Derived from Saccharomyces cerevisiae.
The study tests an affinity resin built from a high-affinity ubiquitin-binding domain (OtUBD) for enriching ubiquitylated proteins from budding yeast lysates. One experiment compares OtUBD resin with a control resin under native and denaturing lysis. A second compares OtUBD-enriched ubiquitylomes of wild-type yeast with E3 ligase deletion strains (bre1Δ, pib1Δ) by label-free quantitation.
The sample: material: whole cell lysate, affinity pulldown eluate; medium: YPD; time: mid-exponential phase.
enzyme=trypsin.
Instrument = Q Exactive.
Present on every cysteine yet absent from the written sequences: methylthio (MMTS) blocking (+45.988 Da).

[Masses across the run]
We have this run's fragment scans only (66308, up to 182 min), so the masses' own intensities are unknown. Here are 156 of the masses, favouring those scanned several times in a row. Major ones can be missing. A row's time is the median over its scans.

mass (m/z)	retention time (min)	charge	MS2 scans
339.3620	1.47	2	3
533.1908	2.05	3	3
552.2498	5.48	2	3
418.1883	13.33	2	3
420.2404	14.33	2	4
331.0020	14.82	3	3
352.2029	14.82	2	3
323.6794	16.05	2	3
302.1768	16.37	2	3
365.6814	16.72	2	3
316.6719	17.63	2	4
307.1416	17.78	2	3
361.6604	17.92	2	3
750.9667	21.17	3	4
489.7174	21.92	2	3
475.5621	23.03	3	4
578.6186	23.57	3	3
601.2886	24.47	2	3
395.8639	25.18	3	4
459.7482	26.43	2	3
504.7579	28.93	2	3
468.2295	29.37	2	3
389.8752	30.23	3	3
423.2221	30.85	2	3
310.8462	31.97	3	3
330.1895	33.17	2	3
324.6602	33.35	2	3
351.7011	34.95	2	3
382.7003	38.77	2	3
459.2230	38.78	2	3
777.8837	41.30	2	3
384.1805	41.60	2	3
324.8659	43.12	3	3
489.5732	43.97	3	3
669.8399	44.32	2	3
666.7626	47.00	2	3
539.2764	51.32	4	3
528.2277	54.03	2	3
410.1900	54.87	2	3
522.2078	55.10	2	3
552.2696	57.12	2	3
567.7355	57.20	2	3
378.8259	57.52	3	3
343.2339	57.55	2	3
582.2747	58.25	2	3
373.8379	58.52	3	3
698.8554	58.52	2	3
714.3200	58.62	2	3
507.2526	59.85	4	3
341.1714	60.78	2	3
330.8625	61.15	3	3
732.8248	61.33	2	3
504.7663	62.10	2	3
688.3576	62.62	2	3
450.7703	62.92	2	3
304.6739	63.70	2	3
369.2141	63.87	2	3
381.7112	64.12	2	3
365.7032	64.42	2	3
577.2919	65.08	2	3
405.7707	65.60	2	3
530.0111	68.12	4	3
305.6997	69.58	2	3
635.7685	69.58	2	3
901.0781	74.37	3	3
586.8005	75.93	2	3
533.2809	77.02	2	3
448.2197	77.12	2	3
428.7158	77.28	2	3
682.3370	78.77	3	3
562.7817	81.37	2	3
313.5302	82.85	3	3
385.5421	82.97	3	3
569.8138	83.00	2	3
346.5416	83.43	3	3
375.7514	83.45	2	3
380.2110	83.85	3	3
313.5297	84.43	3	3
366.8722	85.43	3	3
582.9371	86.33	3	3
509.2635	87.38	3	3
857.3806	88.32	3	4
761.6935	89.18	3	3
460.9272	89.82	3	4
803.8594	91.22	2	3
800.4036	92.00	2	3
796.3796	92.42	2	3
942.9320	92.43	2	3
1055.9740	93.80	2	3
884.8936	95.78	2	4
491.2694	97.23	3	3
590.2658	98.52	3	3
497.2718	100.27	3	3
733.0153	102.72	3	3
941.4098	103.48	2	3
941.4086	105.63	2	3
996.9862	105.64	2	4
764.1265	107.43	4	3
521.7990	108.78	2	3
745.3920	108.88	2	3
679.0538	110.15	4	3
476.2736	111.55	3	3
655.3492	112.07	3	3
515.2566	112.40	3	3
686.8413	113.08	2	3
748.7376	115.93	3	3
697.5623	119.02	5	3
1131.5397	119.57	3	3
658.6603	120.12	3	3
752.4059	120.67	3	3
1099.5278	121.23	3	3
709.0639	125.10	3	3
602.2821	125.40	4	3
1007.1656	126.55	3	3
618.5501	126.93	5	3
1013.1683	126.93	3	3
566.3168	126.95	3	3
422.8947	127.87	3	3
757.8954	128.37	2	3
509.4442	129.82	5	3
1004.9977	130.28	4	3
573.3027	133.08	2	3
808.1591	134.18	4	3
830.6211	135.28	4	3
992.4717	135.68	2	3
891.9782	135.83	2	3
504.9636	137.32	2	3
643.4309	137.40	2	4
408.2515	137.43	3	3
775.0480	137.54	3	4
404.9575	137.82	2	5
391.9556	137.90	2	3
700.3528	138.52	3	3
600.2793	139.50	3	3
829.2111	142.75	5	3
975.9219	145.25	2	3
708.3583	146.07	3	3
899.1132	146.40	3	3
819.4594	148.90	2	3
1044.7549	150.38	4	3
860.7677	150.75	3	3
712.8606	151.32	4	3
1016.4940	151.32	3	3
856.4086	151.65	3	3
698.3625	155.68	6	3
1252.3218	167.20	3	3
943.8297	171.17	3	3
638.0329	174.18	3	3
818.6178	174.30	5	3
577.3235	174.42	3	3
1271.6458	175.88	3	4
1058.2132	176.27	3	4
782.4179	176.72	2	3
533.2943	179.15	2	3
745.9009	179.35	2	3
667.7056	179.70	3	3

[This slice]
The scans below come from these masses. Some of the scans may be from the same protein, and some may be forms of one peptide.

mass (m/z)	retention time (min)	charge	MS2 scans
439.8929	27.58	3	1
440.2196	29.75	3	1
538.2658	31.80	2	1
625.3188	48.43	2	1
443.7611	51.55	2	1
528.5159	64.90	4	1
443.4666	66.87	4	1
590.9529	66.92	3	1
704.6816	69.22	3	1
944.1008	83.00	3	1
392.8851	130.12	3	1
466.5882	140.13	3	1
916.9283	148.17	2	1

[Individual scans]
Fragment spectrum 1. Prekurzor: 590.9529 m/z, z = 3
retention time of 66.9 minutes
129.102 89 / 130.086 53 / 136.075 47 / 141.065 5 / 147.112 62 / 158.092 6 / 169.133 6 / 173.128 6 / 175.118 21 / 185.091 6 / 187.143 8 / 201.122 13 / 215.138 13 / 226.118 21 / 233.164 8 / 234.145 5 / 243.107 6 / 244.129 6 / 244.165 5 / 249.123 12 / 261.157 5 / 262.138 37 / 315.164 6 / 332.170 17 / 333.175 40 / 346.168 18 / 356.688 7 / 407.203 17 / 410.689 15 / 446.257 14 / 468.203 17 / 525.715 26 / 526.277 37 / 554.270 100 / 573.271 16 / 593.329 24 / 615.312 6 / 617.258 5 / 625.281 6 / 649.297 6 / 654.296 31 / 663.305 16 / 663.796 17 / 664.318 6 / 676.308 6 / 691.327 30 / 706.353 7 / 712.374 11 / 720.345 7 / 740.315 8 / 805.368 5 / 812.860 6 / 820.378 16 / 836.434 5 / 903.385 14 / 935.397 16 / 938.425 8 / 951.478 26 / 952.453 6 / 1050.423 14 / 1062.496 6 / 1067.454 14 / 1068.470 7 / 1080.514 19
Assigned peaks:
y1 +K: 147.112
y2 +D: 262.138
y3 +A: 333.175
y4 +I: 446.257
y5 +F: 593.329
y8 +DDK: 951.478
y9 +E: 1080.514
b3 +RSY: 407.203
b4 +F: 554.270
b5 +H: 691.327
b5(2+): 346.168
b6 +E: 820.378
b6(2+): 410.689
b7 +D: 935.397
b7(2+): 468.203
b8 +D: 1050.423
b8(2+): 525.715
b10(2+) +KF: 663.305
b13(2+) +IAD: 812.860
y1-H2O: 129.102
y1-NH3: 130.086
y2-H2O: 244.129
y3-H2O: 315.164
y9-H2O: 1062.496
b10-H2O(2+): 654.296
a4: 526.277
internal-FI-CO: 233.164
internal-FI: 261.157
Y immonium: 136.075
Best hit: RSYFHEDDKFIADK, near certain
From: Triosephosphate isomerase (TPI1, P00942)

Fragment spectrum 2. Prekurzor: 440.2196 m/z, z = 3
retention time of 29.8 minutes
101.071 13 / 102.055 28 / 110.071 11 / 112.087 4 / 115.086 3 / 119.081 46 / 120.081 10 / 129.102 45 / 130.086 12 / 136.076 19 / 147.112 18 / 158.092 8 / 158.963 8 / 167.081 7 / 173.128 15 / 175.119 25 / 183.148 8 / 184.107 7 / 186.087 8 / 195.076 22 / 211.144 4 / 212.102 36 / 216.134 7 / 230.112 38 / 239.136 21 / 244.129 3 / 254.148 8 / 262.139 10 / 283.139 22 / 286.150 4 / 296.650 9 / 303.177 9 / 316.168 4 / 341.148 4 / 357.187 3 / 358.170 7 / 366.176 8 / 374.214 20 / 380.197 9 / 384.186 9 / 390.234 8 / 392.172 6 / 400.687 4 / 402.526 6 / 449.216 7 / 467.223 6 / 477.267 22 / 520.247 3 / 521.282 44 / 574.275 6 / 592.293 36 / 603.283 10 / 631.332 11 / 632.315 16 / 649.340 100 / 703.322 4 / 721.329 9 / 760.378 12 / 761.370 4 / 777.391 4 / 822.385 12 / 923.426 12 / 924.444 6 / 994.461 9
Assigned peaks:
y1 +K: 147.112
y2 +D: 262.139
y3 +K: 390.234
y4 +S: 477.267
y4(2+): 239.136
y5 +N(deam): 592.293
y5(2+): 296.650
y6 +E: 721.329
y7 +T: 822.385
y8 +T: 923.426
y9 +A: 994.461
y11(2+) +PN: 603.283
y11(3+): 402.526
b2 +IP: 211.144
y1-H2O: 129.102
y1-NH3: 130.086
y2-H2O: 244.129
y5-H2O: 574.275
y6-H2O: 703.322
a2: 183.148
internal-PNA: 283.139
internal-PNAT: 384.186
E immonium: 102.055
Best hit: IPNATTEN(deam)SKDK, near certain
From: Protein ECM21 (ECM21, P38167)

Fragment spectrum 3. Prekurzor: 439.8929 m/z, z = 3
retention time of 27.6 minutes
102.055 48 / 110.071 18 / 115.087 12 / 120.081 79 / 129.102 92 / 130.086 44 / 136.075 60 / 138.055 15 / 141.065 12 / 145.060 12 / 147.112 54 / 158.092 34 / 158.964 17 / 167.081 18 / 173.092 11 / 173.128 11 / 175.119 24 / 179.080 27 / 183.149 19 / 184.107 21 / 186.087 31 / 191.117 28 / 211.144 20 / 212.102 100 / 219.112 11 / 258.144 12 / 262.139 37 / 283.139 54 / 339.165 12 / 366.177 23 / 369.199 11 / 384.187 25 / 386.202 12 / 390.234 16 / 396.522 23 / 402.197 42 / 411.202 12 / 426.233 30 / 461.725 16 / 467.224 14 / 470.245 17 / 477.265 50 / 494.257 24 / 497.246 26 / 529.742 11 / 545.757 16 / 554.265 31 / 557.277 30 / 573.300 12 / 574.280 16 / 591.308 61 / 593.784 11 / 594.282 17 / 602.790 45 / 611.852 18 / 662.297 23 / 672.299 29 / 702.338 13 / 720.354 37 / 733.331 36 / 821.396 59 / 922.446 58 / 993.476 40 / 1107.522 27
Compared with scan 2, the neutral mass is about 0.98 Da lighter. Recurring here: scan 2's b2, y1, y2, y3 and y4. Moved by the same mass: scan 2's y5 to 591.308, y6 to 720.354, y7 to 821.396, y8 to 922.446, y9 to 993.476.
Assigned peaks:
y1 +K: 147.112
y2 +D: 262.139
y3 +K: 390.234
y4 +S: 477.265
y5 +N: 591.308
y6 +E: 720.354
y7 +T: 821.396
y7(2+): 411.202
y8 +T: 922.446
y8(2+): 461.725
y9 +A: 993.476
y9(2+): 497.246
y10 +N: 1107.522
y10(2+): 554.265
y11(2+) +P: 602.790
b2 +IP: 211.144
y1-H2O: 129.102
y1-NH3: 130.086
y5-H2O: 573.300
y5-NH3: 574.280
y6-H2O: 702.338
y7-H2O(2+): 402.197
y10-NH3(2+): 545.757
y11-H2O(2+): 593.784
y11-NH3(2+): 594.282
a2: 183.149
internal-NA-CO: 158.092
internal-AT: 173.092
internal-PN-CO: 184.107
internal-NA: 186.087
internal-PN: 212.102
internal-PNA: 283.139
internal-PNAT: 384.187
E immonium: 102.055
Best hit: IPNATTENSKDK, near certain
From: Protein ECM21 (ECM21, P38167)

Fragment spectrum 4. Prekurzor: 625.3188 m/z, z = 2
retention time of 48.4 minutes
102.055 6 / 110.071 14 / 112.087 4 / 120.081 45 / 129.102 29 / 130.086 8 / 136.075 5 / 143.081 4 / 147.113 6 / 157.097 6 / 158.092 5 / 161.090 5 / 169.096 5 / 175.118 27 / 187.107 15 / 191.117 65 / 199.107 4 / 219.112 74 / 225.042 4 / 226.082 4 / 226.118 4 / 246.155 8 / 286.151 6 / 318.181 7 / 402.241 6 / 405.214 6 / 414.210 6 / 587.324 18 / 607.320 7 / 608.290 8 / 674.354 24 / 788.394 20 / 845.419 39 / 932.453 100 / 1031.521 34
Assigned peaks:
y1 +R: 175.118
y2 +A: 246.155
y4 +GV: 402.241
y6 +GQ: 587.324
y7 +S: 674.354
y8 +N: 788.394
y9 +G: 845.419
y10 +S: 932.453
y11 +V: 1031.521
b2 +AF: 219.112
b3 +V: 318.181
b4 +S: 405.214
y1-NH3: 158.092
y9-H2O(2+): 414.210
a2: 191.117
internal-GV-CO: 129.102
internal-GV: 157.097
internal-VS-H2O: 169.096
internal-VS: 187.107
R-NH3 immonium: 112.087
F immonium: 120.081
Best hit: AFVSGNSGQGVAR, near certain
From: Protein ECM21 (ECM21, P38167)

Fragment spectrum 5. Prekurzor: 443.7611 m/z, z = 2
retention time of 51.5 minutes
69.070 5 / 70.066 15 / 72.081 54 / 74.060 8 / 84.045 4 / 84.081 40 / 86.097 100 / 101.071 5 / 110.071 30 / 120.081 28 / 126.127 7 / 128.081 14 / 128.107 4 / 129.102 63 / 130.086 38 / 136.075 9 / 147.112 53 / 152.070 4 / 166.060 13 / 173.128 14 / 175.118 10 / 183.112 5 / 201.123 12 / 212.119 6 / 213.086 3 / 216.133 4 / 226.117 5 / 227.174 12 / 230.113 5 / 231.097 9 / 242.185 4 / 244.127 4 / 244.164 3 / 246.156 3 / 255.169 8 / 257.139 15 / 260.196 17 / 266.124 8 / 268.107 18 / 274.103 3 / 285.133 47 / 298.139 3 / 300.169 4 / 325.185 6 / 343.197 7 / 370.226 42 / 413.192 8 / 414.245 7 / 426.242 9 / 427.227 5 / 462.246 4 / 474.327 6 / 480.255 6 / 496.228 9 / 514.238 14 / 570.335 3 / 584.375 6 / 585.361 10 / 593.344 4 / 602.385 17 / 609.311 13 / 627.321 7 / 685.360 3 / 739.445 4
Assigned peaks:
y1 +K: 147.112
y2 +I: 260.196
y4 +TI: 474.327
y5 +Q: 602.385
y6 +H: 739.445
y6(2+): 370.226
b2 +FH: 285.133
b3 +Q: 413.192
b4 +T: 514.238
b5 +I: 627.321
y1-H2O: 129.102
y1-NH3: 130.086
y2-H2O: 242.185
y5-H2O: 584.375
y5-NH3: 585.361
b4-H2O: 496.228
b5-H2O: 609.311
a2: 257.139
internal-II: 227.174
internal-QT: 230.113
internal-HQ: 266.124
internal-QTI-H2O: 325.185
internal-QTI: 343.197
internal-HQTI: 480.255
T immonium: 74.060
Q-NH3 immonium: 84.045
K-NH3 immonium: 84.081
L/I immonium: 86.097
Q immonium: 101.071
H immonium: 110.071
F immonium: 120.081
Best hit: FHQTIIK, near certain
From: Protein ECM21 (ECM21, P38167)

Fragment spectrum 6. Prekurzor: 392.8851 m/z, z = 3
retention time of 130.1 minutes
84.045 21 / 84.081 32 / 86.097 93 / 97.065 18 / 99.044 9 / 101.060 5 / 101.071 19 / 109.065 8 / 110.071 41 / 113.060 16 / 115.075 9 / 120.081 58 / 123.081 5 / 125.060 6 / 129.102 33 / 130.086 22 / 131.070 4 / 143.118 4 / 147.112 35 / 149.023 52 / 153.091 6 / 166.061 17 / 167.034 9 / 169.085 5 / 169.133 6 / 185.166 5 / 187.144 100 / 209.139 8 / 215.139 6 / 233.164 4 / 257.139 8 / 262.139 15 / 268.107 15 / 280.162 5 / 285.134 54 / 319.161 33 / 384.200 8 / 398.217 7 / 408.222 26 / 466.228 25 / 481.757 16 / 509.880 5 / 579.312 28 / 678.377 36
Assigned peaks:
y1 +K: 147.112
y2 +D: 262.139
y3 +G: 319.161
y4 +F: 466.228
y5 +L: 579.312
y6 +V: 678.377
y7(2+) +H: 408.222
y8(2+) +F: 481.757
b2 +TL: 215.139
y1-H2O: 129.102
y1-NH3: 130.086
a2: 187.144
internal-FH-CO: 257.139
internal-FH: 285.134
internal-FHV: 384.200
internal-LFH: 398.217
K-NH3 immonium: 84.081
L/I immonium: 86.097
H immonium: 110.071
F immonium: 120.081
Best hit: TLFHVLFGDK, near certain
From: Membrane-anchored lipid-binding protein LAM1 (LAM1, P38851)

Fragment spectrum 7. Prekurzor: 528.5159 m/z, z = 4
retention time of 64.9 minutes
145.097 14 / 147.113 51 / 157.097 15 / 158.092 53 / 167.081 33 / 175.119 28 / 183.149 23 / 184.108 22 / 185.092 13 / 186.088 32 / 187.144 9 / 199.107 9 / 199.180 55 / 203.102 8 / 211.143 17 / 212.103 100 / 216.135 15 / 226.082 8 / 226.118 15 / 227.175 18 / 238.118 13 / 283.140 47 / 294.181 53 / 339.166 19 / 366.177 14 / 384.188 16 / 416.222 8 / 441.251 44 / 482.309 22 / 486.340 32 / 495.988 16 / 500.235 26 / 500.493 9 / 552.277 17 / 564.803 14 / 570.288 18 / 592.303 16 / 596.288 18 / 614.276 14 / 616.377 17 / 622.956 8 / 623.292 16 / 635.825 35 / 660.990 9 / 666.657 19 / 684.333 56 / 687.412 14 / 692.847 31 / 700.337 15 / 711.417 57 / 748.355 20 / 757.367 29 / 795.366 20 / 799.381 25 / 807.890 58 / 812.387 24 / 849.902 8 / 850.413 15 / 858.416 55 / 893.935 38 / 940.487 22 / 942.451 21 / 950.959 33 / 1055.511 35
Compared with scan 3, the neutral mass is about 793.38 Da heavier. Recurring here: that scan's b2 and y1. Moved by the same mass, divided by the ion's charge: that scan's y2 to 1055.511 (y8 here), y7(2+) to 807.890 (y13(2+) here), y8(2+) to 858.416 (y14(2+) here), y9(2+) to 893.935 (y15(2+) here), y10(2+) to 950.959 (y16(2+) here).
Assigned peaks:
y1 +K: 147.113
y2 +F: 294.181
y3 +F: 441.251
y4 +E: 570.288
y5 +N: 684.333
y6 +Q: 812.387
y7 +K: 940.487
y8 +D: 1055.511
y9(2+) +K: 592.303
y10(2+) +S: 635.825
y11(2+) +N: 692.847
y12(2+) +E: 757.367
y13(2+) +T: 807.890
y14(2+) +T: 858.416
y15(2+) +A: 893.935
y15(3+): 596.288
y16(2+) +N: 950.959
y17(3+) +P: 666.657
b2 +IP: 211.143
y4-H2O: 552.277
y6-NH3: 795.366
y12-H2O(2+): 748.355
y13-NH3(2+): 799.381
y14-NH3(2+): 849.902
y16-NH3(2+): 942.451
a2: 183.149
internal-NA-CO: 158.092
internal-PN-CO: 184.108
internal-TT-H2O: 185.092
internal-NA: 186.088
internal-TT: 203.102
internal-PN: 212.103
internal-SK: 216.135
internal-PNA: 283.140
internal-PNAT: 384.188
internal-PNATTE: 614.276
Best hit: IPNATTENSKDKQNEFFK, near certain
From: Protein ECM21 (ECM21, P38167)

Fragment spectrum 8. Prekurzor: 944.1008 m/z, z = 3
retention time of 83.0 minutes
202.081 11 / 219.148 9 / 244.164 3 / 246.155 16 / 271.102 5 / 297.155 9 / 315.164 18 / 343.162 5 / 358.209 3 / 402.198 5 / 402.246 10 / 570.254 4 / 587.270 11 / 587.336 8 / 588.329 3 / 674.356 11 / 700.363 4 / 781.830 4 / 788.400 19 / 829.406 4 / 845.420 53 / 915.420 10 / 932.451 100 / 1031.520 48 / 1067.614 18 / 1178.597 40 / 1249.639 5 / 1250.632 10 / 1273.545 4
Assigned peaks:
y2 +AR: 246.155
y4 +GV: 402.246
y7 +SGQ: 674.356
y8 +N: 788.400
y9 +G: 845.420
y10 +S: 932.451
y11 +V: 1031.520
y12 +F: 1178.597
y13 +A: 1249.639
b2 +NS: 202.081
b3 +I: 315.164
b4 +S: 402.198
b6 +NA: 587.270
y10-NH3: 915.420
b3-H2O: 297.155
b6-NH3: 570.254
b13-H2O: 1273.545
y13 iso1: 1250.632
Best hit: NSISNANAM(ox)N(deam)GSISNSAFVSGNSGQGVAR via the M+2 peak, likely / NSISNAN(deam)AM(ox)NGSISNSAFVSGNSGQGVAR via the M+2 peak, long shot / NSISNANAM(ox)NGSISN(deam)SAFVSGNSGQGVAR via the M+2 peak, long shot
From: Protein ECM21 (ECM21, P38167)

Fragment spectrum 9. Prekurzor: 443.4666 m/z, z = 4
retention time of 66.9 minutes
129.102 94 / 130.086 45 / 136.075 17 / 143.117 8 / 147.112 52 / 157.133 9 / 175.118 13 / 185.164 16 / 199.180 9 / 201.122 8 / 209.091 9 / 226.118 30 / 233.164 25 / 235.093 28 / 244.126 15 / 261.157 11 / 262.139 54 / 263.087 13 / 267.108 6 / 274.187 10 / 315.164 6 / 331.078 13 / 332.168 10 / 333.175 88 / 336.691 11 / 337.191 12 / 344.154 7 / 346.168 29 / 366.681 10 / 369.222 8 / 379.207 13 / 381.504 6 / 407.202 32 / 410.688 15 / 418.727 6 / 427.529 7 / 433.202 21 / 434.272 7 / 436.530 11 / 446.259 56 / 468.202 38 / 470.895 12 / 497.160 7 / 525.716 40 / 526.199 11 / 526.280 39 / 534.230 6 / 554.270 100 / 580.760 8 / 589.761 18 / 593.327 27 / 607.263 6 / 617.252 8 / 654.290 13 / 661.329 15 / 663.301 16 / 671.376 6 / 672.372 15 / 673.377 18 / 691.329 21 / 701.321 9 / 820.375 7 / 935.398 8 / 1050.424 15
Same neutral mass as scan 1, at another charge and at about the same time. Shared peaks include scan 1's b8, b8(2+), b10(2+), y1, y2, y3, y4 and y5.
Assigned peaks:
y1 +K: 147.112
y2 +D: 262.139
y3 +A: 333.175
y4 +I: 446.259
y5 +F: 593.327
y7(2+) +DK: 418.727
b3 +RSY: 407.202
b4 +F: 554.270
b5 +H: 691.329
b5(2+): 346.168
b6 +E: 820.375
b6(2+): 410.688
b7 +D: 935.398
b7(2+): 468.202
b8 +D: 1050.424
b8(2+): 525.716
b9(2+) +K: 589.761
b10(2+) +F: 663.301
y1-H2O: 129.102
y1-NH3: 130.086
y2-H2O: 244.126
y3-H2O: 315.164
b9-H2O(2+): 580.760
b10-H2O(2+): 654.290
a3: 379.207
internal-FI-CO: 233.164
internal-FI: 261.157
internal-HE: 267.108
internal-HEDD: 497.160
Y immonium: 136.075
Best hit: RSYFHEDDKFIADK, near certain
From: Triosephosphate isomerase (TPI1, P00942)

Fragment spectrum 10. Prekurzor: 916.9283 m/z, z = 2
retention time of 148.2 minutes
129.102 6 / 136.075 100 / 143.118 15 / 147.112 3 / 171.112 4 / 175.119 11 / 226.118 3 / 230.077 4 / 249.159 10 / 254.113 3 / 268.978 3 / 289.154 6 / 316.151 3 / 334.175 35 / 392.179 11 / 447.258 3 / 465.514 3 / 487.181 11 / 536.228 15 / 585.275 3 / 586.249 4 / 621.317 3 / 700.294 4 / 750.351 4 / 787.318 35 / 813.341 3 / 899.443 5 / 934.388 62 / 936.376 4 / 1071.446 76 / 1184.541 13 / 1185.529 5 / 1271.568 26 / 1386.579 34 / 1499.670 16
Assigned peaks:
y1 +R: 175.119
y3 +YC: 487.181
y4 +V: 586.249
y5 +N: 700.294
y6 +S: 787.318
y7 +F: 934.388
y8 +H: 1071.446
y8(2+): 536.228
y9 +L: 1184.541
y10 +S: 1271.568
y11 +D: 1386.579
y12 +L: 1499.670
y12(2+): 750.351
b2 +GL: 171.112
b3 +Y: 334.175
b4 +L: 447.258
a2: 143.118
internal-LDS: 316.151
internal-YLD: 392.179
Y immonium: 136.075
Best hit: GLYLDSLHFSNVYCR, near certain
From: Protein ECM21 (ECM21, P38167)

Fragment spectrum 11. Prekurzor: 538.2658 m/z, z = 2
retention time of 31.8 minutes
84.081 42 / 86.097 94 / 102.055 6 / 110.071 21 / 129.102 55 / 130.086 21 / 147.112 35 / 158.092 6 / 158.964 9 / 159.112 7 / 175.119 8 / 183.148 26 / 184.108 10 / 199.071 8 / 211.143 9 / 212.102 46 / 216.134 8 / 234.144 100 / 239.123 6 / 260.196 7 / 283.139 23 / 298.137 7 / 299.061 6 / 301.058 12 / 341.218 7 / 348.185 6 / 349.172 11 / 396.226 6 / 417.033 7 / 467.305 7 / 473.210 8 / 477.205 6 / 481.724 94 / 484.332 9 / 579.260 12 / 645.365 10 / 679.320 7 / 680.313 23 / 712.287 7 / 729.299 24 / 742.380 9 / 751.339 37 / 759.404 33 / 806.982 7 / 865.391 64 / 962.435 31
Compared with scan 2, this peptide measures about 243.12 Da lighter. Shared peaks include scan 2's b2 and y1. Shifted by that mass: that scan's y4 to 234.144 (y2 here), y5 to 349.172 (y3 here), y7 to 579.260 (y5 here), y8 to 680.313 (y6 here), y9 to 751.339 (y7 here).
Assigned peaks:
y1 +K: 147.112
y2 +S: 234.144
y3 +N(deam): 349.172
y5 +TE: 579.260
y6 +T: 680.313
y7 +A: 751.339
y8 +N: 865.391
y9 +P: 962.435
y9(2+): 481.724
b2 +IP: 211.143
b4 +NA: 396.226
y1-H2O: 129.102
y1-NH3: 130.086
y2-H2O: 216.134
y9-NH3(2+): 473.210
a2: 183.148
internal-PN-CO: 184.108
internal-PN: 212.102
internal-PNA: 283.139
K-NH3 immonium: 84.081
L/I immonium: 86.097
E immonium: 102.055
Best hit: IPNATTEN(deam)SK, near certain
From: Protein ECM21 (ECM21, P38167)

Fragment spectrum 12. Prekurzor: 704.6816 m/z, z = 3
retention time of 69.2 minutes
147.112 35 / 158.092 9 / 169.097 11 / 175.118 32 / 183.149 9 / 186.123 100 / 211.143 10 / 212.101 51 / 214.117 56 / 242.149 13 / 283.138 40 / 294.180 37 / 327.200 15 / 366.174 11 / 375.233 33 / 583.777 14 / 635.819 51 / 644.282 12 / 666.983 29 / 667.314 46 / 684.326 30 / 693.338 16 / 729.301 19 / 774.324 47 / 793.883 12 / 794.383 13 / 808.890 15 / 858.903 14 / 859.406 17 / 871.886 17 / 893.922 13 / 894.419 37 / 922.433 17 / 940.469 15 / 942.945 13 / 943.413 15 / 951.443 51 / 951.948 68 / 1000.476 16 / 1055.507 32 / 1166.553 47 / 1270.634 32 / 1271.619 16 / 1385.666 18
Against scan 7, the neutral mass is about 0.99 Da heavier. Shared peaks include that scan's b2, y1, y2, y5, y8 and y10(2+). Shifted by that mass, divided by the ion's charge: scan 7's y11(2+) to 693.338, y14(2+) to 858.903, y15(2+) to 894.419, y16(2+) to 951.443, y17(3+) to 666.983.
Assigned peaks:
y1 +K: 147.112
y2 +F: 294.180
y5 +NEF: 684.326
y8 +DKQ: 1055.507
y10 +SK: 1270.634
y10(2+): 635.819
y11 +N(deam): 1385.666
y11(2+): 693.338
y14(2+) +TTE: 858.903
y15(2+) +A: 894.419
y16(2+) +N: 951.443
y17(3+) +P: 666.983
b2 +IP: 211.143
y5-NH3: 667.314
y6-H2O: 794.383
a2: 183.149
internal-PNA: 283.138
y14(2+) iso1: 859.406
y16(2+) iso1: 951.948
Best hit: IPNATTEN(deam)SKDKQNEFFK, near certain
From: Protein ECM21 (ECM21, P38167)

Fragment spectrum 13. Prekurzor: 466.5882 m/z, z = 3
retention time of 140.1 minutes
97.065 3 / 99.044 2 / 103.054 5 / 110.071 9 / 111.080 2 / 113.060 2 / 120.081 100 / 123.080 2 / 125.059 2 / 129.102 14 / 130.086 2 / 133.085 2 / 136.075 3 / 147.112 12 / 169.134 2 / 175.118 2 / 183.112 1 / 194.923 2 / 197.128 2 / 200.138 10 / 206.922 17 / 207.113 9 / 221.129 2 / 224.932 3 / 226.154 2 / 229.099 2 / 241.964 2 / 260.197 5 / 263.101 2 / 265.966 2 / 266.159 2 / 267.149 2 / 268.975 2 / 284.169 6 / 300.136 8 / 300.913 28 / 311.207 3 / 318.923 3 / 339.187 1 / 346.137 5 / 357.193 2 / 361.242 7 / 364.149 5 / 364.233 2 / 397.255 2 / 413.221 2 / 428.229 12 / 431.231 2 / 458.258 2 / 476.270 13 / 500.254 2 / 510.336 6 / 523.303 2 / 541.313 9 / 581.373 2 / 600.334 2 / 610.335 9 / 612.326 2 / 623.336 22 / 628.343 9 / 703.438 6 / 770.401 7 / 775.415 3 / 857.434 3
Assigned peaks:
y1 +K: 147.112
y2 +L: 260.197
y3 +T: 361.242
y4 +D: 476.270
y5 +F: 623.336
y6 +F: 770.401
y7 +S: 857.434
b2 +KP: 226.154
b3 +M: 357.193
b4 +A: 428.229
b5 +L: 541.313
b6 +S: 628.343
b7 +F: 775.415
y1-H2O: 129.102
y1-NH3: 130.086
y4-H2O: 458.258
b3-H2O: 339.187
b5-H2O: 523.303
b6-H2O: 610.335
internal-PM: 229.099
internal-FD: 263.101
internal-PMA: 300.136
internal-FDT-H2O: 346.137
internal-FDT: 364.149
internal-PMAL: 413.221
internal-PMALS: 500.254
F immonium: 120.081
Best hit: KPMALSFFDTLK, near certain
From: Methylthioribulose-1-phosphate dehydratase (MDE1, P47095)

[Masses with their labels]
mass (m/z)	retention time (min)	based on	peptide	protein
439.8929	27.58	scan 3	IPNATTENSKDK	ECM21
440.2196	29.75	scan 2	IPNATTEN(deam)SKDK	ECM21
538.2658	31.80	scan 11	IPNATTEN(deam)SK	ECM21
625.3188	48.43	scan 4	AFVSGNSGQGVAR	ECM21
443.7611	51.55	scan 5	FHQTIIK	ECM21
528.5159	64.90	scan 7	IPNATTENSKDKQNEFFK	ECM21
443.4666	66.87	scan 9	RSYFHEDDKFIADK	TPI1
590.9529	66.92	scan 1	RSYFHEDDKFIADK	TPI1
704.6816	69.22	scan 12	IPNATTEN(deam)SKDKQNEFFK	ECM21
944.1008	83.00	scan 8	NSISNANAM(ox)N(deam)GSISNSAFVSGNSGQGVAR via the M+2 peak (uncertain)	ECM21
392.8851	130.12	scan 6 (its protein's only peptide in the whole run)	TLFHVLFGDK	LAM1 (rests on one peptide)
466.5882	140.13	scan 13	KPMALSFFDTLK	MDE1
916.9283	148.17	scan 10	GLYLDSLHFSNVYCR	ECM21

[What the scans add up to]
- Scans 2, 3, 4, 5, 7, 8, 10, 11 and 12: 7 peptides of Protein ECM21 (ECM21, P38167). These scans cover residues 801-807, 826-840, 979-1007 and 1053-1070 of its 1117 residues.